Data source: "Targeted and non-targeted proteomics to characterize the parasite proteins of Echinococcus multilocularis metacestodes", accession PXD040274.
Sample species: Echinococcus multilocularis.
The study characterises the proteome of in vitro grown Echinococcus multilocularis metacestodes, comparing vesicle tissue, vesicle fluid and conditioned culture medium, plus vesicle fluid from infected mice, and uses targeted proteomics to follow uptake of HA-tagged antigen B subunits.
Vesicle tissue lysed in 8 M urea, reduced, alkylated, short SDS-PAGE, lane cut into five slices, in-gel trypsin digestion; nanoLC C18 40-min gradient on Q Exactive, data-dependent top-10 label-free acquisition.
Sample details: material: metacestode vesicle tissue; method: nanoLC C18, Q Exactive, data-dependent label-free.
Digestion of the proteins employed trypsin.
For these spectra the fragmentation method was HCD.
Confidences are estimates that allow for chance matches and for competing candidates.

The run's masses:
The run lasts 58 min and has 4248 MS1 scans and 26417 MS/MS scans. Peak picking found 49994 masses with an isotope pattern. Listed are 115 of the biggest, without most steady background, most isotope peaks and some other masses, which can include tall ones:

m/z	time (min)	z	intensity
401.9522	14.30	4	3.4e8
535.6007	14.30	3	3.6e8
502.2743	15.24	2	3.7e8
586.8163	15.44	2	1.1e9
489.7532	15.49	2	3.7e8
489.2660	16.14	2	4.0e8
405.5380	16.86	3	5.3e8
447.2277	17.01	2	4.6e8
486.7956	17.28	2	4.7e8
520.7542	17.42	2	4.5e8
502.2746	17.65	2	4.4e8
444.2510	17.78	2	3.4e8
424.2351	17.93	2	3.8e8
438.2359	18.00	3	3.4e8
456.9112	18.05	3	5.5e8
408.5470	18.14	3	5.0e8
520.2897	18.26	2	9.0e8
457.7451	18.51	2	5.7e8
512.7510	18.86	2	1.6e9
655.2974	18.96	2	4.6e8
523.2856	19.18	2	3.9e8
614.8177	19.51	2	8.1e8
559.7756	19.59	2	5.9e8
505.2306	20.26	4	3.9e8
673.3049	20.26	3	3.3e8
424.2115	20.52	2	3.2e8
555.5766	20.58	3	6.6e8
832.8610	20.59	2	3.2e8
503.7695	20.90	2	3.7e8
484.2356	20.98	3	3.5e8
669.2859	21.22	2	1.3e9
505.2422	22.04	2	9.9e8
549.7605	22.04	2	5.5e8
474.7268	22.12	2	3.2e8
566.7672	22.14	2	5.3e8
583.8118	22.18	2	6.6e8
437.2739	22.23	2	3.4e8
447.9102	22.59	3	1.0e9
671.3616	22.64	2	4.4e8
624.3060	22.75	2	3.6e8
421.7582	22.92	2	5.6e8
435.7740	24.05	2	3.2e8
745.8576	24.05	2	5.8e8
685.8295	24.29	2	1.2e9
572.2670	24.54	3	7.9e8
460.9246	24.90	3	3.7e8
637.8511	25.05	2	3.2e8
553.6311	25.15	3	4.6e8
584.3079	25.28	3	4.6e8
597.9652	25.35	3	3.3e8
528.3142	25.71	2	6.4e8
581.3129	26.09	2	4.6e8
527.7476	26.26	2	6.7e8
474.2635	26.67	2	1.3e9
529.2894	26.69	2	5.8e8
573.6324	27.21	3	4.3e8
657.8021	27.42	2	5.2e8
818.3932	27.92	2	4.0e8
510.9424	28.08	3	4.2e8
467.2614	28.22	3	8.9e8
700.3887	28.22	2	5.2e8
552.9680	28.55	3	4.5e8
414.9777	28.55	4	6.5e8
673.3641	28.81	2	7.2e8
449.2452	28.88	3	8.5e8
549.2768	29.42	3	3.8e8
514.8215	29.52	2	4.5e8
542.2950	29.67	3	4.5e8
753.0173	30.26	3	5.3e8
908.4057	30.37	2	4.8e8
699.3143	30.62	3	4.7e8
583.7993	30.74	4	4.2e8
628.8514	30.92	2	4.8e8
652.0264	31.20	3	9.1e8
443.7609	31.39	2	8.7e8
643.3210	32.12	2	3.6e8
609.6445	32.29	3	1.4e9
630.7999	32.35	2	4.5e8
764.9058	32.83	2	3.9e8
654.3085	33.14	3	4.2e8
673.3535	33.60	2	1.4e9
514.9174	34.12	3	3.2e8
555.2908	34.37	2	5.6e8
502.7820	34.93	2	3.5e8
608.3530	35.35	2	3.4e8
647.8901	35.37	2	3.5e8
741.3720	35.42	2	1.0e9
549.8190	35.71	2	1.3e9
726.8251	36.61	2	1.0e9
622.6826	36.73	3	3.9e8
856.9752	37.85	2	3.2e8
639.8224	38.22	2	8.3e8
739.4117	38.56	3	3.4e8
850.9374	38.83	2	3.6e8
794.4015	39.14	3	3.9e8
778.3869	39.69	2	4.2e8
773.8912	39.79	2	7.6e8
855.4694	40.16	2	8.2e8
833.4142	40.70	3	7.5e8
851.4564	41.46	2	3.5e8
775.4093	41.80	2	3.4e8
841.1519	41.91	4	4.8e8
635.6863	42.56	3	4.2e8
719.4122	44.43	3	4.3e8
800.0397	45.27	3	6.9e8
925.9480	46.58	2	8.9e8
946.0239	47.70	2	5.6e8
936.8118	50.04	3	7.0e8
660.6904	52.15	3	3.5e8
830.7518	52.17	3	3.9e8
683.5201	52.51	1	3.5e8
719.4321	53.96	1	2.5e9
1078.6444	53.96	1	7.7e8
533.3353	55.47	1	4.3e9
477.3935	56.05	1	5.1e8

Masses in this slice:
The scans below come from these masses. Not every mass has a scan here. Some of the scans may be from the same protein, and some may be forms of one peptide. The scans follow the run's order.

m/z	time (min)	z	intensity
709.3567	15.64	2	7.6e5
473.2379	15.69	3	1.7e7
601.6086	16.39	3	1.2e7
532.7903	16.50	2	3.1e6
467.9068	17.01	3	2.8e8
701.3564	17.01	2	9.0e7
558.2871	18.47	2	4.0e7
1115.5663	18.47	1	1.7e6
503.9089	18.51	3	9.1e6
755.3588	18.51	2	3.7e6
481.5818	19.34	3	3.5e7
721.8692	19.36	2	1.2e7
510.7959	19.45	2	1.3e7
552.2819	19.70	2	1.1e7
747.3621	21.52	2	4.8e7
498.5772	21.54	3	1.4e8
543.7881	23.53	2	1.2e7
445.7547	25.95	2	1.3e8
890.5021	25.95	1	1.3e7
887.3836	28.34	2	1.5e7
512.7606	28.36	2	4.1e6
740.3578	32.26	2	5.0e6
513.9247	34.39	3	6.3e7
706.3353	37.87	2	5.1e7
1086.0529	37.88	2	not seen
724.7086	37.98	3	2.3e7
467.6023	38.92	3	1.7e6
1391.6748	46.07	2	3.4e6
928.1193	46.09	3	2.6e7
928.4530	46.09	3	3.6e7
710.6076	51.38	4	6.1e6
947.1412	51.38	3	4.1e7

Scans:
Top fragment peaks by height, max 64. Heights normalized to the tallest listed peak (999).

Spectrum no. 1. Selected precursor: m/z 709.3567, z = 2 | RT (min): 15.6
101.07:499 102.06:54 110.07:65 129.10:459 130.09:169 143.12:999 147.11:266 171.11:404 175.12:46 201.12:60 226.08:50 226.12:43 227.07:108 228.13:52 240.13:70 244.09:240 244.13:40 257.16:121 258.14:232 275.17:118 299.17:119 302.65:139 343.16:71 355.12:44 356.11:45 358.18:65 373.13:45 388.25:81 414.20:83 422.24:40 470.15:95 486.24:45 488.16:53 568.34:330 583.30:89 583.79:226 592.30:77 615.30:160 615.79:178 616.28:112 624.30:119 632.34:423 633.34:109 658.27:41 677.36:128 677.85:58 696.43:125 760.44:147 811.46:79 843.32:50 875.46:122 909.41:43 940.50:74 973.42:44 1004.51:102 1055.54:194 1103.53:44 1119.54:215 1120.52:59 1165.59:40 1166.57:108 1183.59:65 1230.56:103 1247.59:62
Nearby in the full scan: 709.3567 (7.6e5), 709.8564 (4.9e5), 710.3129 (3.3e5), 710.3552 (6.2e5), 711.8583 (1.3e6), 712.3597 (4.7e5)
Labelled peaks: 147.11 y1 +K; 275.17 y2 +Q; 388.25 y3 +I; 632.34 y5 +PM(+15.99); 760.44 y6 +K; 875.46 y7 +D; 1004.51 y8 +E; 1119.54 y9 +D; 1247.59 y10 +Q; 624.30 y10(2+); 171.11 b2 +AV; 299.17 b3 +Q; 414.20 b4 +D; 658.27 b6 +ED; 129.10 y1-H2O; 130.09 y1-NH3; 257.16 y2-H2O; 258.14 y2-NH3; 568.34 y5-CH4SO; 811.46 y7-CH4SO; 940.50 y8-CH4SO; 1055.54 y9-CH4SO; 1183.59 y10-CH4SO; 1230.56 y10-NH3; 592.30 y10-CH4SO(2+); 615.30 y10-H2O(2+); 615.79 y10-NH3(2+); 143.12 a2; 228.13 internal VQ; 244.09 internal QD; 343.16 internal VQD; 355.12 internal QDE-H2O; 358.18 internal PM(+15.99)I; 373.13 internal QDE; 486.24 internal PM(+15.99)IQ; 488.16 internal QDED; 101.07 imm(Q); 102.06 imm(E)
Putative peptide: AVQDEDKPM(+15.99)IQK [0.99]
Source protein: Elongation factor 2 (EmuJ_000865300, A0A068Y960)

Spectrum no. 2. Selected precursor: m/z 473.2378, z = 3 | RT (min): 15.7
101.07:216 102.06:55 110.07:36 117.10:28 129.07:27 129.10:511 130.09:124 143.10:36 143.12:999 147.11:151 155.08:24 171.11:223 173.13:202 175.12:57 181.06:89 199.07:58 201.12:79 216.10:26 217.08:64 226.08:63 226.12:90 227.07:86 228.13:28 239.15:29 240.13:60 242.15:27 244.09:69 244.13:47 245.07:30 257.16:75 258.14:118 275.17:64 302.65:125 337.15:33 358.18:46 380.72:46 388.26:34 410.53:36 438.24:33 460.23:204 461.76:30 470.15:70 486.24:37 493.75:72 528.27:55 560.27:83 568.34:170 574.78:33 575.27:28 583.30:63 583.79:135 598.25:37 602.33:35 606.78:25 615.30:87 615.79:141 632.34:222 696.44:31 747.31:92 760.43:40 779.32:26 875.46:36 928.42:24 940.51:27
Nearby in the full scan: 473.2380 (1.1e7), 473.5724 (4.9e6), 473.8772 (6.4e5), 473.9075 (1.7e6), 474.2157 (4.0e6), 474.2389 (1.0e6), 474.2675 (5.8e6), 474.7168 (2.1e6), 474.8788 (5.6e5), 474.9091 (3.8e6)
The same neutral mass as scan 1, in a different charge state and at about the same time. The peaks in common include scan 1's b2, y1, y2, y3, y5, y6 and y7.
Labelled peaks: 147.11 y1 +K; 275.17 y2 +Q; 388.26 y3 +I; 632.34 y5 +PM(+15.99); 760.43 y6 +K; 380.72 y6(2+); 875.46 y7 +D; 438.24 y7(2+); 560.27 y9(2+) +DE; 171.11 b2 +AV; 129.10 y1-H2O; 130.09 y1-NH3; 257.16 y2-H2O; 258.14 y2-NH3; 568.34 y5-CH4SO; 696.44 y6-CH4SO; 940.51 y8-CH4SO; 493.75 y8-H2O(2+); 528.27 y9-CH4SO(2+); 615.30 y10-H2O(2+); 615.79 y10-NH3(2+); 143.12 a2; 216.10 internal QD-CO; 228.13 internal VQ; 242.15 internal IQ; 244.09 internal QD; 244.13 internal DK; 358.18 internal PM(+15.99)I; 486.24 internal PM(+15.99)IQ; 101.07 imm(Q); 102.06 imm(E)
Putative peptide: AVQDEDKPM(+15.99)IQK [0.99]
Source protein: Elongation factor 2 (EmuJ_000865300, A0A068Y960)

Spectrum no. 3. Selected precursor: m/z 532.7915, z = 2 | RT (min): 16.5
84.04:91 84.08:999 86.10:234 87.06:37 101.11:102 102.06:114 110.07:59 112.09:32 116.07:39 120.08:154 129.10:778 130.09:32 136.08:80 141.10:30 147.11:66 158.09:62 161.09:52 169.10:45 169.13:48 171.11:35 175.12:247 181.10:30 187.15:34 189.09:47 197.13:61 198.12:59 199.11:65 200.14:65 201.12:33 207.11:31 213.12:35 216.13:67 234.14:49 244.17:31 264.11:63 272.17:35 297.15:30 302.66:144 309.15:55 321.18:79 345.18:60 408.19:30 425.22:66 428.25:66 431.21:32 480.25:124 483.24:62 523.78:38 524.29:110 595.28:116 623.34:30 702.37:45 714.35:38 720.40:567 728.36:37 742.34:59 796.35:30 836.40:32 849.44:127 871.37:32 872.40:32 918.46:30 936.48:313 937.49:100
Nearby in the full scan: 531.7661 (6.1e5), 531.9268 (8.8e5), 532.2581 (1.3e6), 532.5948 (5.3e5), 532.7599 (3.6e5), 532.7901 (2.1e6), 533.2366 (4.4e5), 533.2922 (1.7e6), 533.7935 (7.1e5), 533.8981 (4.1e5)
Labelled peaks: 175.12 y1 +R; 425.22 y3 +SY; 524.29 y4 +V; 623.34 y5 +V; 720.40 y6 +P; 849.44 y7 +E; 936.48 y8 +S; 216.13 b2 +KS; 345.18 b3 +E; 158.09 y1-NH3; 408.19 y3-NH3; 918.46 y8-H2O; 198.12 b2-H2O; 199.11 b2-NH3; 101.11 a1; 523.78 parent-H2O(2+); 84.04 imm(E-H2O); 84.08 imm(K-NH3); 102.06 imm(E); 112.09 imm(R-NH3); 136.08 imm(Y)
Putative peptide: KSEPVVSYR [0.99]
Source protein: Elongation factor 2 (EmuJ_000865300, A0A068Y960)

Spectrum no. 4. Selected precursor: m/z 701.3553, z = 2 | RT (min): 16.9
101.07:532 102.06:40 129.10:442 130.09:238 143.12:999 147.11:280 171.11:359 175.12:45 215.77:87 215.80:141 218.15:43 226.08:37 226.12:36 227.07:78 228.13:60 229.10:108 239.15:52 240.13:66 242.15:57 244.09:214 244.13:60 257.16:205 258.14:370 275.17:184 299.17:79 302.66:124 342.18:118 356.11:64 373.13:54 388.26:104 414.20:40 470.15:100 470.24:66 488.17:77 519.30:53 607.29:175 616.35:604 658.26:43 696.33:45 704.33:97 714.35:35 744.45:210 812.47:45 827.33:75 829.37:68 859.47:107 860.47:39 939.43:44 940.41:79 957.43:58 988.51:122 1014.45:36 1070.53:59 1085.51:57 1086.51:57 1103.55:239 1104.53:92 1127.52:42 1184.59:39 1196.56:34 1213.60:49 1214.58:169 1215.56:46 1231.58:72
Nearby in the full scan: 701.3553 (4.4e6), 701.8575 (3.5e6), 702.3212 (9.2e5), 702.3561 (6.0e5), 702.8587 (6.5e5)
Compared with scan 2, this peptide measures about 16.00 Da lighter. The peaks in common include scan 2's b2, y1, y2 and y3. Moved by the same mass: that scan's y5 to 616.35, y6 to 744.45, y7 to 859.47.
Labelled peaks: 147.11 y1 +K; 275.17 y2 +Q; 388.26 y3 +I; 519.30 y4 +M; 616.35 y5 +P; 744.45 y6 +K; 859.47 y7 +D; 988.51 y8 +E; 1103.55 y9 +D; 1231.58 y10 +Q; 171.11 b2 +AV; 299.17 b3 +Q; 414.20 b4 +D; 658.26 b6 +ED; 1014.45 b9 +KPM; 1127.52 b10 +I; 129.10 y1-H2O; 130.09 y1-NH3; 257.16 y2-H2O; 258.14 y2-NH3; 1086.51 y9-NH3; 1213.60 y10-H2O; 1214.58 y10-NH3; 607.29 y10-H2O(2+); 143.12 a2; 228.13 internal VQ; 229.10 internal PM; 242.15 internal IQ; 244.09 internal QD; 244.13 internal DK; 342.18 internal PMI; 373.13 internal QDE; 470.24 internal PMIQ; 488.17 internal QDED; 101.07 imm(Q); 102.06 imm(E)
Putative peptide: AVQDEDKPMIQK [0.99]
Source protein: Elongation factor 2 (EmuJ_000865300, A0A068Y960)

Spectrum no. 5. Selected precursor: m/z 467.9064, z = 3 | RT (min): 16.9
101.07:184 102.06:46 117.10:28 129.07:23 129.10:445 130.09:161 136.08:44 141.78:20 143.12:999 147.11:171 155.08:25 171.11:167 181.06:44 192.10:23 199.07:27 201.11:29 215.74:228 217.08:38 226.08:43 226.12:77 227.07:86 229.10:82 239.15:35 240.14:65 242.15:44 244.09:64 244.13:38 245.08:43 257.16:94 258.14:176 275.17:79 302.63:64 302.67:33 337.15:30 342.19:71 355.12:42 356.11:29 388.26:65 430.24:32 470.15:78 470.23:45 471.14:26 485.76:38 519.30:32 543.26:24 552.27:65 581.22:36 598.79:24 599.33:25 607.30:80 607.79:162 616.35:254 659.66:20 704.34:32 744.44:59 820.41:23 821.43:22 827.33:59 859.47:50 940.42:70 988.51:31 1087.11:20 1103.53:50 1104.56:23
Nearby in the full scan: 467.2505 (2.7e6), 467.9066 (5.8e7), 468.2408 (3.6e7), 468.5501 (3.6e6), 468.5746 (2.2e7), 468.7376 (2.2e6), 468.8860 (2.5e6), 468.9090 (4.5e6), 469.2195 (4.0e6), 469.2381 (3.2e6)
The same neutral mass as scan 4, at another charge and at about the same time. The peaks in common include that scan's y1, y2, y3, y4, y5, y6, y7 and y8.
Labelled peaks: 147.11 y1 +K; 275.17 y2 +Q; 388.26 y3 +I; 519.30 y4 +M; 616.35 y5 +P; 744.44 y6 +K; 859.47 y7 +D; 430.24 y7(2+); 988.51 y8 +E; 552.27 y9(2+) +D; 171.11 b2 +AV; 129.10 y1-H2O; 130.09 y1-NH3; 257.16 y2-H2O; 258.14 y2-NH3; 599.33 y5-NH3; 485.76 y8-H2O(2+); 607.30 y10-H2O(2+); 607.79 y10-NH3(2+); 143.12 a2; 201.11 internal PM-CO; 217.08 internal DE-CO; 227.07 internal DE-H2O; 229.10 internal PM; 242.15 internal IQ; 244.09 internal QD; 244.13 internal DK; 245.08 internal DE; 342.19 internal PMI; 101.07 imm(Q); 102.06 imm(E)
Putative peptide: AVQDEDKPMIQK [0.99]
Source protein: Elongation factor 2 (EmuJ_000865300, A0A068Y960)

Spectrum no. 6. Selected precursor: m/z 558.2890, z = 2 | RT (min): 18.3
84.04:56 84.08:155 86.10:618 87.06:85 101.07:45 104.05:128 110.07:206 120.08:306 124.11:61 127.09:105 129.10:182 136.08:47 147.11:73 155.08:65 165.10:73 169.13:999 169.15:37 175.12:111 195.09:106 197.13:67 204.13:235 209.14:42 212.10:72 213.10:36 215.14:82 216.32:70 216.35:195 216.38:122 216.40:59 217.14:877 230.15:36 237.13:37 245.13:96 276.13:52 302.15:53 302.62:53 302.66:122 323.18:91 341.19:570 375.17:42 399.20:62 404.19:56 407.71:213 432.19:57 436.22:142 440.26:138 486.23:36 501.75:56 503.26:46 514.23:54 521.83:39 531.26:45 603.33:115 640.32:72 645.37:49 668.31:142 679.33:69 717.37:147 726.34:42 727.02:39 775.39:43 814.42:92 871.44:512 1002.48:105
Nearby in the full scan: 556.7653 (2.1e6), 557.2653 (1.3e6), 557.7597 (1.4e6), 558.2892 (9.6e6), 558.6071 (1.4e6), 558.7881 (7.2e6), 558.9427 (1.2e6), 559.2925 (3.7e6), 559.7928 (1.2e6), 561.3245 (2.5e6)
Labelled peaks: 147.11 y1 +K; 204.13 y2 +G; 341.19 y3 +H; 440.26 y4 +V; 603.33 y5 +Y; 717.37 y6 +N; 814.42 y7 +P; 407.71 y7(2+); 871.44 y8 +G; 436.22 y8(2+); 1002.48 y9 +M; 501.75 y9(2+); 245.13 b2 +IM; 302.15 b3 +G; 399.20 b4 +P; 129.10 y1-H2O; 323.18 y3-H2O; 217.14 a2; 127.09 internal GP-CO; 155.08 internal GP; 195.09 internal HG; 209.14 internal VH-CO; 212.10 internal PN; 237.13 internal VH; 375.17 internal PNY; 432.19 internal GPNY; 668.31 internal PNYVHG; 84.08 imm(K-NH3); 86.10 imm(L/I); 87.06 imm(N); 104.05 imm(M); 110.07 imm(H); 136.08 imm(Y)
Putative peptide: IMGPNYVHGK [0.99]
Source protein: Elongation factor 2 (EmuJ_000865300, A0A068Y960)

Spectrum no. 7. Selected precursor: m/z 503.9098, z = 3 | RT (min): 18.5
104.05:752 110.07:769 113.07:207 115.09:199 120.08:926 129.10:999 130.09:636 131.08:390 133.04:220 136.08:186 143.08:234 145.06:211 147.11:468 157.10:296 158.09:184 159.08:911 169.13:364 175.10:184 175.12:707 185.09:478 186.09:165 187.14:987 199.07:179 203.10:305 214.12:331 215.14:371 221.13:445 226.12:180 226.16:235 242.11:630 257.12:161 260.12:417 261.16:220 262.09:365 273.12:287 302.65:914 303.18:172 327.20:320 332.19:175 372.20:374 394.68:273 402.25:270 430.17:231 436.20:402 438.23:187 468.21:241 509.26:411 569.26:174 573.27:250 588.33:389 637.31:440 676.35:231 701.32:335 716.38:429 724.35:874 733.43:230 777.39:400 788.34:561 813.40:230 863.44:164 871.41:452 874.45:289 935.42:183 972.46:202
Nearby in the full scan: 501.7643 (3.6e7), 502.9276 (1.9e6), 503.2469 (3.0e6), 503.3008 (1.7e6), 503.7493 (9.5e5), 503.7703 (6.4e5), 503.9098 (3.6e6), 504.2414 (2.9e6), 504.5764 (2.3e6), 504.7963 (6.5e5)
Labelled peaks: 175.12 y1 +R; 436.20 y3 +NM(+15.99); 573.27 y4 +H; 701.32 y6 +GA; 788.34 y7 +S; 394.68 y7(2+); 935.42 y8 +F; 468.21 y8(2+); 569.26 y10(2+) +TT; 159.08 b2 +TG; 260.12 b3 +T; 158.09 y1-NH3; 372.20 y3-CH4SO; 509.26 y4-CH4SO; 637.31 y6-CH4SO; 724.35 y7-CH4SO; 972.46 y9-CH4SO; 242.11 b3-H2O; 131.08 a2; 104.05 imm(M); 110.07 imm(H); 120.08 imm(F)
Putative peptide: TGTITTFSGAHNM(+15.99)R [0.99]
Source protein: Elongation factor 2 (EmuJ_000865300, A0A068Y960)

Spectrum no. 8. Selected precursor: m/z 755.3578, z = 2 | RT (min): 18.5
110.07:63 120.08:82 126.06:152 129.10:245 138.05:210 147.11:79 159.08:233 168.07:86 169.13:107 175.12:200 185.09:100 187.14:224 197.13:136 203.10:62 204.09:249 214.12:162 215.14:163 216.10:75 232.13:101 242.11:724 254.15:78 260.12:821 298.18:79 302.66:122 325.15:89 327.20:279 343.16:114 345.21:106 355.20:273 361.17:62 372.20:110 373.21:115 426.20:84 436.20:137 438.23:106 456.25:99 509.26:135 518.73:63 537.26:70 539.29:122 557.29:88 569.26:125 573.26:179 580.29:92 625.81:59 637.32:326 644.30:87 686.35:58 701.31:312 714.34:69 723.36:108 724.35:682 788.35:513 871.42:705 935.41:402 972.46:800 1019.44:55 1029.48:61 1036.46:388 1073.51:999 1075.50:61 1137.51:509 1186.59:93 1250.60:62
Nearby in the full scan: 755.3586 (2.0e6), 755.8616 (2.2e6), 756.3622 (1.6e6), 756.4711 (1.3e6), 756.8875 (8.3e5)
The same neutral mass as scan 7, in a different charge state and at about the same time. Recurring here: that scan's b3, y1, y3, y4, y6, y7, y8 and y10(2+).
Labelled peaks: 175.12 y1 +R; 436.20 y3 +NM(+15.99); 573.26 y4 +H; 644.30 y5 +A; 701.31 y6 +G; 788.35 y7 +S; 935.41 y8 +F; 1036.46 y9 +T; 518.73 y9(2+); 1137.51 y10 +T; 569.26 y10(2+); 1250.60 y11 +I; 625.81 y11(2+); 159.08 b2 +TG; 260.12 b3 +T; 373.21 b4 +I; 372.20 y3-CH4SO; 509.26 y4-CH4SO; 637.32 y6-CH4SO; 724.35 y7-CH4SO; 871.42 y8-CH4SO; 972.46 y9-CH4SO; 1019.44 y9-NH3; 1073.51 y10-CH4SO; 537.26 y10-CH4SO(2+); 242.11 b3-H2O; 355.20 b4-H2O; 456.25 b5-H2O; 557.29 b6-H2O; 232.13 a3; 345.21 a4; 723.36 parent-CH4SO(2+); 185.09 internal TT-H2O; 187.14 internal TI-CO; 197.13 internal TI-H2O; 203.10 internal TT; 215.14 internal TI; 216.10 internal SGA; 110.07 imm(H); 120.08 imm(F)
Putative peptide: TGTITTFSGAHNM(+15.99)R [0.99]
Source protein: Elongation factor 2 (EmuJ_000865300, A0A068Y960)

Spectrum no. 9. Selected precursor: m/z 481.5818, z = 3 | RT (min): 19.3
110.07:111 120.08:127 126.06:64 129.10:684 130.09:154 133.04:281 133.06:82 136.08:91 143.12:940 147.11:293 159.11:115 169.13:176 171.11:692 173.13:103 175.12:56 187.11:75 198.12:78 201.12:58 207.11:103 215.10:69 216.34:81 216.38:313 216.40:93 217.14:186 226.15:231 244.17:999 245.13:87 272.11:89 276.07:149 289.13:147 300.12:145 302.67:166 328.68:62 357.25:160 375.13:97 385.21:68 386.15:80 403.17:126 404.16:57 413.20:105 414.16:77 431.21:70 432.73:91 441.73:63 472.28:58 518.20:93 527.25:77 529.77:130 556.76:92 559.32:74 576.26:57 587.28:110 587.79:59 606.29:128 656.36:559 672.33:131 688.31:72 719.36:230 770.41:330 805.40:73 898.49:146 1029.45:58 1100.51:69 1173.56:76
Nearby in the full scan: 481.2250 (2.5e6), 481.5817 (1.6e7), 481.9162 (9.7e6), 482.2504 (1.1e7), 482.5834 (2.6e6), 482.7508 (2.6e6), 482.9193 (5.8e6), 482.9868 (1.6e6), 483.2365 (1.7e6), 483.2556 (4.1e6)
Labelled peaks: 147.11 y1 +K; 244.17 y2 +P; 357.25 y3 +L; 472.28 y4 +D; 559.32 y5 +S; 656.36 y6 +P; 328.68 y6(2+); 770.41 y7 +N; 898.49 y8 +K; 529.77 y9(2+) +C(+57.02); 1173.56 y10 +D; 587.28 y10(2+); 672.33 y12(2+) +AV; 171.11 b2 +VA; 385.21 b4 +VD; 129.10 y1-H2O; 130.09 y1-NH3; 226.15 y2-H2O; 143.12 a2; 187.11 internal VD-CO; 215.10 internal VD; 276.07 internal DC(+57.02); 289.13 internal C(+57.02)K; 300.12 internal PSD; 375.13 internal VDC(+57.02); 403.17 internal C(+57.02)KN; 404.16 internal DC(+57.02)K; 413.20 internal PSDL; 414.16 internal NPSD; 518.20 internal DC(+57.02)KN; 133.04 imm(C(cam))
Putative peptide: VAVDC(+57.02)KNPSDLPK [0.99]
Source protein: Elongation factor 2 (EmuJ_000865300, A0A068Y960)

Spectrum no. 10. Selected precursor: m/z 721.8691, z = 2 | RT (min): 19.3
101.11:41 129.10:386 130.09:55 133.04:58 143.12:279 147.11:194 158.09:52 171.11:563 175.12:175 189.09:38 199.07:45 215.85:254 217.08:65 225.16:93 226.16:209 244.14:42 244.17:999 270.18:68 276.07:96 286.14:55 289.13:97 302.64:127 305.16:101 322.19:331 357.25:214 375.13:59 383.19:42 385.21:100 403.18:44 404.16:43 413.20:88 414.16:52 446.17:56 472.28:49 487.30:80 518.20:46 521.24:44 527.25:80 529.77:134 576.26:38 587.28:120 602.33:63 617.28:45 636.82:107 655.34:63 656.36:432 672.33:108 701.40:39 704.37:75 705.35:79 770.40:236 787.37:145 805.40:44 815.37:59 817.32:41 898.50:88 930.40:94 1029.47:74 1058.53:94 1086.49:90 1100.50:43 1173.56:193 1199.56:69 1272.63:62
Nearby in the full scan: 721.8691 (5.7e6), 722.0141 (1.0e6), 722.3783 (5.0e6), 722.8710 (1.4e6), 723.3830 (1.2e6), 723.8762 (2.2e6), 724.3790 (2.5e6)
Same neutral mass as scan 9, at another charge and at about the same time. Recurring here: scan 9's y4, y6, y7, y8, y9(2+), y10, y10(2+) and y12(2+).
Labelled peaks: 147.11 y1 +K; 244.17 y2 +P; 357.25 y3 +L; 472.28 y4 +D; 656.36 y6 +PS; 770.40 y7 +N; 898.50 y8 +K; 1058.53 y9 +C(+57.02); 529.77 y9(2+); 1173.56 y10 +D; 587.28 y10(2+); 1272.63 y11 +V; 636.82 y11(2+); 672.33 y12(2+) +A; 171.11 b2 +VA; 270.18 b3 +V; 385.21 b4 +D; 787.37 b7 +C(+57.02)KN; 1086.49 b10 +PSD; 1199.56 b11 +L; 129.10 y1-H2O; 130.09 y1-NH3; 226.16 y2-H2O; 143.12 a2; 276.07 internal DC(+57.02); 286.14 internal AVD; 289.13 internal C(+57.02)K; 375.13 internal VDC(+57.02); 403.18 internal C(+57.02)KN; 404.16 internal DC(+57.02)K; 413.20 internal PSDL; 446.17 internal AVDC(+57.02); 518.20 internal DC(+57.02)KN; 101.11 imm(K); 133.04 imm(C(cam))
Putative peptide: VAVDC(+57.02)KNPSDLPK [0.99]
Source protein: Elongation factor 2 (EmuJ_000865300, A0A068Y960)

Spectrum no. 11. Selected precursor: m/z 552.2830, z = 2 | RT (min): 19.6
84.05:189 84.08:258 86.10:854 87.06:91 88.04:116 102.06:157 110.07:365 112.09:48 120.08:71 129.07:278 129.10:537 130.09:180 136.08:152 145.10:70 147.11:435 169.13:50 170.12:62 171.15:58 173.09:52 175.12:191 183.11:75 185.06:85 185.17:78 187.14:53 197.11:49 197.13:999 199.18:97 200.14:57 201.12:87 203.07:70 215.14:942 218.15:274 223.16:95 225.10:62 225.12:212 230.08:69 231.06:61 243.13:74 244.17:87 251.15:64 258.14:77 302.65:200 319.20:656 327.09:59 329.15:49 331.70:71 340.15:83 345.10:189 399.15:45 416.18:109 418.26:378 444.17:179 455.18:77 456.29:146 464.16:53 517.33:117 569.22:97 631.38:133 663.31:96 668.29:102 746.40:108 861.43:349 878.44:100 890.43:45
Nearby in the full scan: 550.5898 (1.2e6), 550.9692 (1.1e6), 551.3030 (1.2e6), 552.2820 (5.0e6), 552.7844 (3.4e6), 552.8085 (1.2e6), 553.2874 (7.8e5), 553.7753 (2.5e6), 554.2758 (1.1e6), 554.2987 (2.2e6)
Labelled peaks: 147.11 y1 +K; 218.15 y2 +A; 319.20 y3 +T; 418.26 y4 +V; 517.33 y5 +V; 631.38 y6 +N; 746.40 y7 +D; 861.43 y8 +D; 243.13 b2 +EI; 129.10 y1-H2O; 130.09 y1-NH3; 200.14 y2-H2O; 201.12 y2-NH3; 225.12 b2-H2O; 340.15 b3-H2O; 455.18 b4-H2O; 569.22 b5-H2O; 668.29 b6-H2O; 102.06 a1; 215.14 a2; 145.10 internal TA-CO; 173.09 internal TA; 203.07 internal DD-CO; 230.08 internal DN; 231.06 internal DD; 329.15 internal DNV; 345.10 internal DDN; 444.17 internal DDNV; 84.05 imm(E-H2O); 84.08 imm(K-NH3); 86.10 imm(L/I); 87.06 imm(N); 88.04 imm(D)
Putative peptide: EIDDNVVTAK [0.99]
Source protein: Elongation factor 2 (EmuJ_000865300, A0A068Y960)

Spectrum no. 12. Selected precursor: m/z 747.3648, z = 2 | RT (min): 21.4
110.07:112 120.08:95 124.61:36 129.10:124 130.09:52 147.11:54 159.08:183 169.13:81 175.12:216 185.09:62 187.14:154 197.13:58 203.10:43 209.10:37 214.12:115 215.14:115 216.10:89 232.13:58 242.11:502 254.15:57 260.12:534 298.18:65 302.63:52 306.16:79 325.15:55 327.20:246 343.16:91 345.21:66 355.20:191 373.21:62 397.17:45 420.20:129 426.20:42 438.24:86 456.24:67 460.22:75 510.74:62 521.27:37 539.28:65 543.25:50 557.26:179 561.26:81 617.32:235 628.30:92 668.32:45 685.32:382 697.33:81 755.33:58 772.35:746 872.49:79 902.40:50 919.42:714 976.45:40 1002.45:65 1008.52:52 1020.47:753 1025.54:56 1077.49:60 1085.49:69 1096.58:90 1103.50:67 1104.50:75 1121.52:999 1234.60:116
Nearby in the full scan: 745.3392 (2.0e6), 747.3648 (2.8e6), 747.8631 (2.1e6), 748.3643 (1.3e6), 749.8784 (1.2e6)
Relative to scan 8, the neutral mass is about 15.99 Da lighter. Shared peaks include scan 8's b2, b3, b4 and y1. Moved by the same mass: that scan's y4 to 557.26, y5 to 628.30, y6 to 685.32, y7 to 772.35, y8 to 919.42.
Labelled peaks: 175.12 y1 +R; 306.16 y2 +M; 420.20 y3 +N; 557.26 y4 +H; 628.30 y5 +A; 685.32 y6 +G; 772.35 y7 +S; 919.42 y8 +F; 460.22 y8(2+); 1020.47 y9 +T; 510.74 y9(2+); 1121.52 y10 +T; 561.26 y10(2+); 1234.60 y11 +I; 159.08 b2 +TG; 260.12 b3 +T; 373.21 b4 +I; 755.33 y7-NH3; 902.40 y8-NH3; 1002.45 y9-H2O; 1103.50 y10-H2O; 242.11 b3-H2O; 355.20 b4-H2O; 456.24 b5-H2O; 232.13 a3; 345.21 a4; 185.09 internal TT-H2O; 187.14 internal TI-CO; 197.13 internal TI-H2O; 203.10 internal TT; 209.10 internal AH; 215.14 internal TI; 216.10 internal SGA; 110.07 imm(H); 120.08 imm(F); 1104.50 y10-H2O M+1
Putative peptide: TGTITTFSGAHNMR [0.99]
Source protein: Elongation factor 2 (EmuJ_000865300, A0A068Y960)

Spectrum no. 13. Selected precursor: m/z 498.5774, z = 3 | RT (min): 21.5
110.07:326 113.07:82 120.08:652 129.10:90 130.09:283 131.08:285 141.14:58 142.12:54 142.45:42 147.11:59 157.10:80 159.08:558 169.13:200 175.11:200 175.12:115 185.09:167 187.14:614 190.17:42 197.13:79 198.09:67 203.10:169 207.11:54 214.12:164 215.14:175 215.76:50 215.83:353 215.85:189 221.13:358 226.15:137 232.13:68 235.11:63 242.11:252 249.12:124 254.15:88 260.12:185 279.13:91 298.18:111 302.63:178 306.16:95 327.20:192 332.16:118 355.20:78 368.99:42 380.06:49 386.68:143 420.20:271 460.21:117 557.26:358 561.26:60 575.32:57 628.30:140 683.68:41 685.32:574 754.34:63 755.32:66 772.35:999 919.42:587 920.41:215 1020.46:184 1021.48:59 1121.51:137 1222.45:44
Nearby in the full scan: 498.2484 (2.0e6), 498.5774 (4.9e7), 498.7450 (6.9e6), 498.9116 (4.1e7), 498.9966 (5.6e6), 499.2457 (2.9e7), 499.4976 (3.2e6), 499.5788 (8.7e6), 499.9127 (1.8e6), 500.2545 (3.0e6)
Same neutral mass as scan 12, in a different charge state and at about the same time. Shared peaks include that scan's y5, y6, y7, y8, y8(2+), y9, y10 and y10(2+).
Labelled peaks: 175.12 y1 +R; 306.16 y2 +M; 420.20 y3 +N; 557.26 y4 +H; 279.13 y4(2+); 628.30 y5 +A; 685.32 y6 +G; 772.35 y7 +S; 386.68 y7(2+); 919.42 y8 +F; 460.21 y8(2+); 1020.46 y9 +T; 1121.51 y10 +T; 561.26 y10(2+); 159.08 b2 +TG; 260.12 b3 +T; 754.34 y7-H2O; 755.32 y7-NH3; 242.11 b3-H2O; 355.20 b4-H2O; 131.08 a2; 232.13 a3; 185.09 internal TT-H2O; 187.14 internal TI-CO; 197.13 internal TI-H2O; 203.10 internal TT; 207.11 internal FS-CO; 215.14 internal TI; 221.13 internal TF-CO; 235.11 internal FS; 249.12 internal TF; 110.07 imm(H); 120.08 imm(F)
Putative peptide: TGTITTFSGAHNMR [0.99]
Source protein: Elongation factor 2 (EmuJ_000865300, A0A068Y960)

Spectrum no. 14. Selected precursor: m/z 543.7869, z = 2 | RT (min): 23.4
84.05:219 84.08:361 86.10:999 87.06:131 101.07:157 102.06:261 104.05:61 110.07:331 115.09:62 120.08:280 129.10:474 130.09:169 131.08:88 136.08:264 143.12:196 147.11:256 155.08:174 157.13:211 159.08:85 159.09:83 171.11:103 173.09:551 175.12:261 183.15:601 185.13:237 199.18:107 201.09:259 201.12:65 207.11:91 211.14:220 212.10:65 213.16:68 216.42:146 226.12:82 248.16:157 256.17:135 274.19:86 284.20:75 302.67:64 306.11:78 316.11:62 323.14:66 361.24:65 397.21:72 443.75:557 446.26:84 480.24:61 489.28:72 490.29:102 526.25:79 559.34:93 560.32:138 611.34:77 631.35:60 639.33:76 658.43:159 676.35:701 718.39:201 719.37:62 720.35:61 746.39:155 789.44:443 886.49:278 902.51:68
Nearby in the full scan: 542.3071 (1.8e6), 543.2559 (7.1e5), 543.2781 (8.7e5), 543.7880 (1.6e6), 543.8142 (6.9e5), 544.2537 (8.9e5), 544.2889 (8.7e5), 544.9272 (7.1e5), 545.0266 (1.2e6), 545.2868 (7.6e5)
Labelled peaks: 147.11 y1 +K; 248.16 y2 +T; 361.24 y3 +L; 490.29 y4 +E; 676.35 y6 +GE; 789.44 y7 +L; 886.49 y8 +P; 443.75 y8(2+); 201.09 b2 +AE; 129.10 y1-H2O; 130.09 y1-NH3; 173.09 a2; 316.11 internal GEE; 397.21 internal EPLG; 526.25 internal PLGEE; 639.33 internal PLGEEL; 84.05 imm(E-H2O); 84.08 imm(K-NH3); 86.10 imm(L/I); 102.06 imm(E)
Putative peptide: AEPLGEELTK [0.99]
Source protein: Elongation factor 2 (EmuJ_000865300, A0A068Y960)
Apparently also in the isolation window: LAALSSGNVVR [z=2] - 175.12 y1; 185.13 b2; 256.17 b3; 274.19 y2; 631.35 y6; 718.39 y7; 902.51 y9

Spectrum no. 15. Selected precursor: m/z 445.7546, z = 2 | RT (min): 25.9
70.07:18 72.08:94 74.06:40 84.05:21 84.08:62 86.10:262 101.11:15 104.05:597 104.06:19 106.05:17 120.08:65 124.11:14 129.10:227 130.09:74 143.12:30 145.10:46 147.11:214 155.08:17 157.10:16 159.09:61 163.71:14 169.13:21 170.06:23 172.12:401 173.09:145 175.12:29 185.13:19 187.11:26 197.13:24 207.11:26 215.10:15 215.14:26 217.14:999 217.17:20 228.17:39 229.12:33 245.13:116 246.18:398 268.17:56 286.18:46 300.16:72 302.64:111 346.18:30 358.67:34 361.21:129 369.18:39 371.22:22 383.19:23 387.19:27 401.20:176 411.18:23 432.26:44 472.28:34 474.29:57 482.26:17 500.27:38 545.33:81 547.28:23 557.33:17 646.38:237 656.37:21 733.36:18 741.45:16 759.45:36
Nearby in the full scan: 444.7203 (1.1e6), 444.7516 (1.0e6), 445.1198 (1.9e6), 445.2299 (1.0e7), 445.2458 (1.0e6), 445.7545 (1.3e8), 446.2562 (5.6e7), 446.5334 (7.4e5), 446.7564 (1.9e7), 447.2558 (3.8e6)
Labelled peaks: 147.11 y1 +K; 246.18 y2 +V; 361.21 y3 +D; 474.29 y4 +I; 545.33 y5 +A; 646.38 y6 +T; 759.45 y7 +L; 245.13 b2 +ML; 346.18 b3 +T; 129.10 y1-H2O; 130.09 y1-NH3; 228.17 y2-H2O; 741.45 y7-H2O; 217.14 a2; 145.10 internal TA-CO; 155.08 internal TA-H2O; 173.09 internal TA; 185.13 internal AI; 187.11 internal DV-CO; 197.13 internal LT-H2O; 215.10 internal DV; 215.14 internal LT; 229.12 internal ID; 268.17 internal LTA-H2O; 286.18 internal LTA; 300.16 internal AID; 401.20 internal TAID; 72.08 imm(V); 74.06 imm(T); 84.08 imm(K-NH3); 86.10 imm(L/I); 101.11 imm(K); 104.05 imm(M)
Putative peptide: MLTAIDVK [0.99]
Source protein: Elongation factor 2 (EmuJ_000865300, A0A068Y960)

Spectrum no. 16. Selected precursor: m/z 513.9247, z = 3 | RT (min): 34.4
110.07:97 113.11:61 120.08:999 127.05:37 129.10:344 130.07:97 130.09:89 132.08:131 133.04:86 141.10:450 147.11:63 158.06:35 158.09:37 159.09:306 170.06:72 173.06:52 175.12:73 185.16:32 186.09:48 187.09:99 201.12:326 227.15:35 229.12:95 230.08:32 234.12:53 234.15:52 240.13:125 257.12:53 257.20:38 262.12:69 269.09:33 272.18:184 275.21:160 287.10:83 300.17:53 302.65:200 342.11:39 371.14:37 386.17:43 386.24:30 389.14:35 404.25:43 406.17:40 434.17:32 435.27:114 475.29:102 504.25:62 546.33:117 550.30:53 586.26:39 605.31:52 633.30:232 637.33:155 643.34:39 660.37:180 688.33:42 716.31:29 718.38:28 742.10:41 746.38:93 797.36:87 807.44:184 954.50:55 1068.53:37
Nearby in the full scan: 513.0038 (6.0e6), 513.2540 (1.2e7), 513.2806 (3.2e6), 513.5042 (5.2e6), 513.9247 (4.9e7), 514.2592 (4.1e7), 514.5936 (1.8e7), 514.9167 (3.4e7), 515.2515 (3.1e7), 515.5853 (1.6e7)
Labelled peaks: 147.11 y1 +K; 275.21 y2 +K; 404.25 y3 +E; 475.29 y4 +A; 546.33 y5 +A; 660.37 y6 +N; 807.44 y7 +F; 954.50 y8 +F; 1068.53 y9 +N; 300.17 b2 +LW; 586.26 b5 +GDN; 129.10 y1-H2O; 130.09 y1-NH3; 257.20 y2-H2O; 386.24 y3-H2O; 643.34 y6-NH3; 716.31 b6-NH3; 688.33 b12-H2O(2+); 272.18 a2; 158.09 internal NA-CO; 173.06 internal GD; 186.09 internal NA; 230.08 internal DN; 234.12 internal NF-CO; 257.12 internal NAA; 262.12 internal NF; 287.10 internal GDN; 386.17 internal NAAE; 434.17 internal GDNF; 120.08 imm(F); 159.09 imm(W)
Putative peptide: LWGDNFFNAAEKK [0.98]
Source protein: Elongation factor 2 (EmuJ_000865300, A0A068Y960)
Apparently also in the isolation window: ARFEELC(+57.02)SDLFR [z=3] - 175.12 y1; 435.27 y3; 504.25 b4; 550.30 y4; 633.30 b5; 637.33 y5; 746.38 b6; 797.36 y6

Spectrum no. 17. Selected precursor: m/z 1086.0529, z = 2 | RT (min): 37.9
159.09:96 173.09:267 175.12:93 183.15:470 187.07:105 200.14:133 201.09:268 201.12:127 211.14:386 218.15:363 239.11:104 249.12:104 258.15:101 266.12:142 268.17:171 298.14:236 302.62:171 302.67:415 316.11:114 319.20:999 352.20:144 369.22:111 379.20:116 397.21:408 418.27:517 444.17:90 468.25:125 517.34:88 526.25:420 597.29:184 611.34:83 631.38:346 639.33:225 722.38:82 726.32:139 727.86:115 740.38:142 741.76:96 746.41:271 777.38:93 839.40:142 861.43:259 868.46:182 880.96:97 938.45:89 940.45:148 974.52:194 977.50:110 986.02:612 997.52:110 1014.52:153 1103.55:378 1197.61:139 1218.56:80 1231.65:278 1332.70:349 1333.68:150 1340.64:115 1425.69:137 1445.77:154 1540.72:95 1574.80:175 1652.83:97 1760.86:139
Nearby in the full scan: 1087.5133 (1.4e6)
Compared with scan 11, this peptide measures about 1067.54 Da heavier. The peaks in common include scan 11's y2, y3, y4, y5, y6, y7 and y8.
Labelled peaks: 218.15 y2 +AK; 319.20 y3 +T; 418.27 y4 +V; 517.34 y5 +V; 631.38 y6 +N; 746.41 y7 +D; 861.43 y8 +D; 974.52 y9 +I; 1103.55 y10 +E; 1231.65 y11 +K; 1332.70 y12 +T; 1445.77 y13 +L; 1574.80 y14 +E; 1760.86 y16 +GE; 880.96 y16(2+); 986.02 y18(2+) +PL; 201.09 b2 +AE; 298.14 b3 +P; 468.25 b5 +LG; 597.29 b6 +E; 726.32 b7 +E; 839.40 b8 +L; 940.45 b9 +T; 1197.61 b11 +KE; 1425.69 b13 +ID; 1540.72 b14 +D; 977.50 b18(2+); 200.14 y2-H2O; 201.12 y2-NH3; 173.09 a2; 183.15 internal PL-CO; 187.07 internal GE; 211.14 internal PL; 258.15 internal KE; 268.17 internal PLG; 316.11 internal GEE; 397.21 internal EPLG; 444.17 internal DDNV; 526.25 internal PLGEE; 639.33 internal PLGEEL
Putative peptide: AEPLGEELTKEIDDNVVTAK [0.99]
Source protein: Elongation factor 2 (EmuJ_000865300, A0A068Y960)

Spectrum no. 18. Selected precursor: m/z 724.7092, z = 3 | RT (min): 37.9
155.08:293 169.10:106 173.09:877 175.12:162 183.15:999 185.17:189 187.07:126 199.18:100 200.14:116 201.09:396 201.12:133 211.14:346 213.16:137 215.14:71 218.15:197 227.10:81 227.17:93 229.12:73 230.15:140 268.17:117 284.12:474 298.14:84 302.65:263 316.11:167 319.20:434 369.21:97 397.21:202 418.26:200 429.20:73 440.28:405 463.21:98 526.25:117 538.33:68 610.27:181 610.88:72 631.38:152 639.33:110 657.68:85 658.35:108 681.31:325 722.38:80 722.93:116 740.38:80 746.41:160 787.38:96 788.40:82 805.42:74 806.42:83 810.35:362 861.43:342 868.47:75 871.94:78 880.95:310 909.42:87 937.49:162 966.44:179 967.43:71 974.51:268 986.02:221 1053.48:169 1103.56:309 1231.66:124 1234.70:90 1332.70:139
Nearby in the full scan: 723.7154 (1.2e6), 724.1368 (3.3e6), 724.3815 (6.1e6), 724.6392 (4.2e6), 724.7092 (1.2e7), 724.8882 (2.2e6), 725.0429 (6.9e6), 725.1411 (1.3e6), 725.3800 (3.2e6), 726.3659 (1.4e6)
Labelled peaks: 218.15 y2 +AK; 319.20 y3 +T; 418.26 y4 +V; 631.38 y6 +NV; 746.41 y7 +D; 861.43 y8 +D; 974.51 y9 +I; 1103.56 y10 +E; 1231.66 y11 +K; 1332.70 y12 +T; 880.95 y16(2+); 937.49 y17(2+) +L; 986.02 y18(2+) +P; 657.68 y18(3+); 201.09 b2 +AE; 298.14 b3 +P; 200.14 y2-H2O; 201.12 y2-NH3; 658.35 y12-NH3(2+); 871.94 y16-H2O(2+); 173.09 a2; 268.17 internal PLG; 316.11 internal GEE; 397.21 internal EPLG; 429.20 internal LGEE; 526.25 internal PLGEE; 639.33 internal PLGEEL
Putative peptide: AEPLGEELTKEIDDNVVTAK via the M+1 peak [0.99]
Source protein: Elongation factor 2 (EmuJ_000865300, A0A068Y960)

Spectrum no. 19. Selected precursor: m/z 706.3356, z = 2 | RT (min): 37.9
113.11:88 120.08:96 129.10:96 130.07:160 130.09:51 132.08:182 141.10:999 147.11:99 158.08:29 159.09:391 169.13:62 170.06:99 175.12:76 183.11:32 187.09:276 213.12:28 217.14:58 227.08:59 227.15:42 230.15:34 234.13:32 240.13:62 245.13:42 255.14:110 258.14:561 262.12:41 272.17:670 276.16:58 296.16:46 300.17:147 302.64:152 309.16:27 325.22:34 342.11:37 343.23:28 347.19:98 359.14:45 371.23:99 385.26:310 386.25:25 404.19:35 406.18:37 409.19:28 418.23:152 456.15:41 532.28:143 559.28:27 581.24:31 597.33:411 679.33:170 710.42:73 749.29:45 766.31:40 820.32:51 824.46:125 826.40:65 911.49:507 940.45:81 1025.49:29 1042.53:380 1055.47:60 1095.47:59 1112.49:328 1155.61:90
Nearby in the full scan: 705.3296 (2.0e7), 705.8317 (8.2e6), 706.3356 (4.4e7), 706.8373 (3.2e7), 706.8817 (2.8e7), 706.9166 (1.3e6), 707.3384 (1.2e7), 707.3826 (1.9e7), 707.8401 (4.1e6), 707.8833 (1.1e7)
Compared with scan 16, this peptide measures about 128.10 Da lighter. Shared peaks include scan 16's b2 and y1. Moved by the same mass: that scan's y3 to 276.16 (y2 here), y4 to 347.19 (y3 here), y5 to 418.23 (y4 here), y6 to 532.28 (y5 here), y7 to 679.33 (y6 here).
Labelled peaks: 147.11 y1 +K; 276.16 y2 +E; 347.19 y3 +A; 418.23 y4 +A; 532.28 y5 +N; 679.33 y6 +F; 826.40 y7 +F; 940.45 y8 +N; 1055.47 y9 +D; 1112.49 y10 +G; 300.17 b2 +LW; 129.10 y1-H2O; 130.09 y1-NH3; 258.14 y2-H2O; 1095.47 y10-NH3; 272.17 a2; 359.14 internal WGD; 404.19 internal FNAA; 409.19 internal NFF; 120.08 imm(F); 159.09 imm(W)
Putative peptide: LWGDNFFNAAEK [0.99]
Source protein: Elongation factor 2 (EmuJ_000865300, A0A068Y960)

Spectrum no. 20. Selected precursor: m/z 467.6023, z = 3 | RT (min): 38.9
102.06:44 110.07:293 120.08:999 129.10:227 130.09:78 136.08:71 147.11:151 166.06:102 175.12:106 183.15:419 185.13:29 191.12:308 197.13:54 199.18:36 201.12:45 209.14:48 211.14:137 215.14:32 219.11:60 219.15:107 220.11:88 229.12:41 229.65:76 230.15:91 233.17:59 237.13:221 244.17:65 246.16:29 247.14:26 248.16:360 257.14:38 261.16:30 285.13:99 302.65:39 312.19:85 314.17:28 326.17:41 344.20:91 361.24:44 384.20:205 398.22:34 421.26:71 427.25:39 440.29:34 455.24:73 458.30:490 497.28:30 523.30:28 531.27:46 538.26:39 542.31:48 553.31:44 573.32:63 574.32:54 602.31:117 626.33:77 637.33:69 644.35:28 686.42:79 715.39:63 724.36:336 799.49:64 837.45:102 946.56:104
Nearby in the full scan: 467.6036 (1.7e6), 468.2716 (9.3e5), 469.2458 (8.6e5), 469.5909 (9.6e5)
Labelled peaks: 147.11 y1 +K; 248.16 y2 +T; 361.24 y3 +I; 458.30 y4 +P; 229.65 y4(2+); 573.32 y5 +D; 799.49 y7 +IL; 946.56 y8 +F; 542.31 y9(2+) +H; 219.11 b2 +AF; 455.24 b4 +VH; 602.31 b5 +F; 715.39 b6 +I; 129.10 y1-H2O; 130.09 y1-NH3; 230.15 y2-H2O; 440.29 y4-H2O; 191.12 a2; 574.32 a5; 183.15 internal PI-CO; 197.13 internal IT-H2O; 201.12 internal LD-CO; 209.14 internal VH-CO; 211.14 internal PI; 215.14 internal IT; 219.15 internal FV-CO; 229.12 internal LD; 233.17 internal FI-CO; 237.13 internal VH; 247.14 internal FV; 257.14 internal HF-CO; 261.16 internal FI; 285.13 internal HF; 312.19 internal PIT; 326.17 internal LDP; 384.20 internal FVH; 398.22 internal HFI; 497.28 internal VHFI; 531.27 internal FVHF; 110.07 imm(H); 120.08 imm(F)
Putative peptide: AFVHFILDPITK [0.99]
Source protein: Elongation factor 2 (EmuJ_000865300, A0A068Y960)

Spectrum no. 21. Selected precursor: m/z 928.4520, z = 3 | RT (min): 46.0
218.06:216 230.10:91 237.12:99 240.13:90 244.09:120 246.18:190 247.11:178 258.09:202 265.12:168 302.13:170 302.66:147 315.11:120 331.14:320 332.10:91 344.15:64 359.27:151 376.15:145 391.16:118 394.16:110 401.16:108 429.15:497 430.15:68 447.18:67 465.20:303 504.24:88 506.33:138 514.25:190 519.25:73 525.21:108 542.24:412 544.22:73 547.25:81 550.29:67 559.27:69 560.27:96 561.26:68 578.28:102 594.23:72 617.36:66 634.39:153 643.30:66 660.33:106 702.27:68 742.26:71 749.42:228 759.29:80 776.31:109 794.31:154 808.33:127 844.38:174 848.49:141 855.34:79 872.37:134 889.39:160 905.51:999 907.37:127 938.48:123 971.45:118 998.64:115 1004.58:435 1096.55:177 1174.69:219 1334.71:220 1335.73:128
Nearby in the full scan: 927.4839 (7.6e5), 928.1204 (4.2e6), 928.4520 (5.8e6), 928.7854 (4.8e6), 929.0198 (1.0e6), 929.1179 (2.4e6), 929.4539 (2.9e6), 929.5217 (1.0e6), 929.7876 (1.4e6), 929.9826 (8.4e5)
Labelled peaks: 246.18 y2 +VK; 359.27 y3 +L; 506.33 y4 +F; 634.39 y5 +Q; 749.42 y6 +D; 848.49 y7 +V; 905.51 y8 +G; 1004.58 y9 +V; 1174.69 y11 +GL; 1334.71 y12 +C(+57.02); 938.48 y17(2+); 265.12 b2 +YT; 394.16 b3 +E; 465.20 b4 +A; 578.28 b5 +I; 808.33 b7 +DD; 617.36 y5-NH3; 247.11 b2-H2O; 376.15 b3-H2O; 560.27 b5-H2O; 889.39 b8-H2O; 237.12 a2; 550.29 a5; 218.06 internal C(+57.02)G; 230.10 internal PC(+57.02)-CO; 244.09 internal DQ; 258.09 internal PC(+57.02); 302.13 internal TEA; 315.11 internal PC(+57.02)G; 331.14 internal IC(+57.02)G; 332.10 internal C(+57.02)GN; 344.15 internal IDD; 391.16 internal DQF; 429.15 internal PC(+57.02)GN; 504.24 internal DQFL; 542.24 internal PC(+57.02)GNI; 702.27 internal PC(+57.02)GNIC(+57.02)
Putative peptide: YTEAIDDVPC(+57.02)GNIC(+57.02)GLVGVDQFLVK via the M+1 peak [0.99]
Source protein: Elongation factor 2 (EmuJ_000865300, A0A068Y960)

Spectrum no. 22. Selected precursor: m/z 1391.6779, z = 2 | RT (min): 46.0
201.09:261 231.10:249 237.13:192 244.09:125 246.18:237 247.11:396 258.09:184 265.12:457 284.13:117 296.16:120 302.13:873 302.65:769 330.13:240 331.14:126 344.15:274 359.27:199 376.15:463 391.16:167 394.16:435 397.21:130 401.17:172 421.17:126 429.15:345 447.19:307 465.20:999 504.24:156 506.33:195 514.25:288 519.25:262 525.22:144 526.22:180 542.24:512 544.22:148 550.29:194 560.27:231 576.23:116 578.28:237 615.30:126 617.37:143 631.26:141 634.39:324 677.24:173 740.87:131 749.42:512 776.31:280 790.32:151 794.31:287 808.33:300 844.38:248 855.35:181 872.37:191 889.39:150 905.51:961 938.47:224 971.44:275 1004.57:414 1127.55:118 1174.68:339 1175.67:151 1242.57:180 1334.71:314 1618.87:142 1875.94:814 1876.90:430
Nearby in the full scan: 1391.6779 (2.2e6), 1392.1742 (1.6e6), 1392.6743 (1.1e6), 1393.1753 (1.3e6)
Labelled peaks: 246.18 y2 +VK; 359.27 y3 +L; 506.33 y4 +F; 634.39 y5 +Q; 749.42 y6 +D; 905.51 y8 +GV; 1004.57 y9 +V; 1174.68 y11 +GL; 1334.71 y12 +C(+57.02); 1618.87 y15 +GNI; 1875.94 y17 +PC(+57.02); 938.47 y17(2+); 265.12 b2 +YT; 394.16 b3 +E; 465.20 b4 +A; 578.28 b5 +I; 808.33 b7 +DD; 617.37 y5-NH3; 247.11 b2-H2O; 376.15 b3-H2O; 447.19 b4-H2O; 560.27 b5-H2O; 790.32 b7-H2O; 889.39 b8-H2O; 237.13 a2; 201.09 internal EA; 231.10 internal TE; 244.09 internal DQ; 258.09 internal PC(+57.02); 284.13 internal TEA-H2O; 302.13 internal TEA; 330.13 internal DDV; 331.14 internal IC(+57.02)G; 344.15 internal IDD; 391.16 internal DQF; 504.24 internal DQFL; 542.24 internal PC(+57.02)GNI
Putative peptide: YTEAIDDVPC(+57.02)GNIC(+57.02)GLVGVDQFLVK [0.99]
Source protein: Elongation factor 2 (EmuJ_000865300, A0A068Y960)

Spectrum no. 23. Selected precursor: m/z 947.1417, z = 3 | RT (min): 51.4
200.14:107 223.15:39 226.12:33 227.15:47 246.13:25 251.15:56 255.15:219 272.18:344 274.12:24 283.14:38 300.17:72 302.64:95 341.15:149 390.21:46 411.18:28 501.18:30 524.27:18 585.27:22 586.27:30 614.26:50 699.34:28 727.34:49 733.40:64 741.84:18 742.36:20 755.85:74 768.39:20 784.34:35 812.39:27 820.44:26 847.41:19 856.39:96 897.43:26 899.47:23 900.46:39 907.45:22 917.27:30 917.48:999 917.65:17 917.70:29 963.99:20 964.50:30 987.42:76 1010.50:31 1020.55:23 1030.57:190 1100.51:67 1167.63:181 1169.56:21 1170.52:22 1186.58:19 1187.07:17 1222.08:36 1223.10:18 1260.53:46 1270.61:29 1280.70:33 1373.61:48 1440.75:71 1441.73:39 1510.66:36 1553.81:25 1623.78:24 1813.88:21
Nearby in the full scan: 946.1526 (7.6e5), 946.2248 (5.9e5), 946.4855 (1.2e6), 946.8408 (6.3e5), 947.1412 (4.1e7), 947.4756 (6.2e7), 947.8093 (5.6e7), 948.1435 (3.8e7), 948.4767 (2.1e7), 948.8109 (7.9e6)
Labelled peaks: 390.21 y3 +SQR; 733.40 y6 +PFV; 820.44 y7 +S; 917.48 y8 +P; 1030.57 y9 +L; 1167.63 y10 +H; 1280.70 y11 +I; 1440.75 y12 +C(+57.02); 1553.81 y13 +I; 1813.88 y15 +EM; 907.45 y15(2+); 963.99 y16(2+) +L; 1020.55 y17(2+) +L; 1186.58 y20(2+) +GDC(+57.02); 1222.08 y21(2+) +A; 1270.61 y22(2+) +P; 300.17 b2 +WL; 1010.50 b17(2+); 899.47 y8-H2O; 900.46 y8-NH3; 272.18 a2; 223.15 internal IH-CO; 226.12 internal PAG; 246.13 internal C(+57.02)L-CO; 251.15 internal IH; 274.12 internal C(+57.02)L; 341.15 internal PAGD; 411.18 internal C(+57.02)IH; 501.18 internal PAGDC(+57.02); 524.27 internal IC(+57.02)IH; 614.26 internal PAGDC(+57.02)L
Putative peptide: WLPAGDC(+57.02)LLEMIC(+57.02)IHLPSPFVSQR [0.99]
Source protein: Elongation factor 2 (EmuJ_000865300, A0A068Y960)

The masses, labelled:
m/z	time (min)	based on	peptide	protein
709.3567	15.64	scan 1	AVQDEDKPM(+15.99)IQK	Elongation factor 2 (A0A068Y960)
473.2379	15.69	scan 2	AVQDEDKPM(+15.99)IQK	Elongation factor 2 (A0A068Y960)
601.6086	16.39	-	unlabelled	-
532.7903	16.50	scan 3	KSEPVVSYR	Elongation factor 2 (A0A068Y960)
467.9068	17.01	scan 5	AVQDEDKPMIQK	Elongation factor 2 (A0A068Y960)
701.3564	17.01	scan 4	AVQDEDKPMIQK	Elongation factor 2 (A0A068Y960)
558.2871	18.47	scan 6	IMGPNYVHGK	Elongation factor 2 (A0A068Y960)
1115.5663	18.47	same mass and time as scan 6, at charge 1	IMGPNYVHGK	Elongation factor 2 (A0A068Y960)
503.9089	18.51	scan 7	TGTITTFSGAHNM(+15.99)R	Elongation factor 2 (A0A068Y960)
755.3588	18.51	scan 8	TGTITTFSGAHNM(+15.99)R	Elongation factor 2 (A0A068Y960)
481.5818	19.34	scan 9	VAVDC(+57.02)KNPSDLPK	Elongation factor 2 (A0A068Y960)
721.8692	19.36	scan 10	VAVDC(+57.02)KNPSDLPK	Elongation factor 2 (A0A068Y960)
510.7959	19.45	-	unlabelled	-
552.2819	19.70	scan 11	EIDDNVVTAK	Elongation factor 2 (A0A068Y960)
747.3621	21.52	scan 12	TGTITTFSGAHNMR	Elongation factor 2 (A0A068Y960)
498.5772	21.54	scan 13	TGTITTFSGAHNMR	Elongation factor 2 (A0A068Y960)
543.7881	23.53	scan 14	AEPLGEELTK	Elongation factor 2 (A0A068Y960)
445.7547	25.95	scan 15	MLTAIDVK	Elongation factor 2 (A0A068Y960)
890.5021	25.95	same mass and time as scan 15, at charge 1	MLTAIDVK	Elongation factor 2 (A0A068Y960)
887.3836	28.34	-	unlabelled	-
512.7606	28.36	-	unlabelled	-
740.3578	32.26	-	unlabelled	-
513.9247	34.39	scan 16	LWGDNFFNAAEKK	Elongation factor 2 (A0A068Y960)
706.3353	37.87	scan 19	LWGDNFFNAAEK	Elongation factor 2 (A0A068Y960)
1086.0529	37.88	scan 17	AEPLGEELTKEIDDNVVTAK	Elongation factor 2 (A0A068Y960)
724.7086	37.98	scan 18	AEPLGEELTKEIDDNVVTAK via the M+1 peak	Elongation factor 2 (A0A068Y960)
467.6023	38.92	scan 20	AFVHFILDPITK	Elongation factor 2 (A0A068Y960)
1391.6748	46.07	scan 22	YTEAIDDVPC(+57.02)GNIC(+57.02)GLVGVDQFLVK	Elongation factor 2 (A0A068Y960)
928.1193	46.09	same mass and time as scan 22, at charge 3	YTEAIDDVPC(+57.02)GNIC(+57.02)GLVGVDQFLVK	Elongation factor 2 (A0A068Y960)
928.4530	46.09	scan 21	YTEAIDDVPC(+57.02)GNIC(+57.02)GLVGVDQFLVK via the M+1 peak	Elongation factor 2 (A0A068Y960)
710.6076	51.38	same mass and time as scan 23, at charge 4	WLPAGDC(+57.02)LLEMIC(+57.02)IHLPSPFVSQR	Elongation factor 2 (A0A068Y960)
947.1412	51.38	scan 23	WLPAGDC(+57.02)LLEMIC(+57.02)IHLPSPFVSQR	Elongation factor 2 (A0A068Y960)

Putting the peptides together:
- Scans 1, 2, 3, 4, 5, 6, 7, 8, 9, 10, 11, 12, 13, 14, 15, 16, 17, 18, 19, 20, 21, 22 and 23: 14 peptides of Elongation factor 2 (EmuJ_000865300, A0A068Y960). These scans cover residues 255-267, 280-291, 295-314, 335-358, 421-430, 449-487, 499-511, 564-572 and 598-617 of its 850 residues.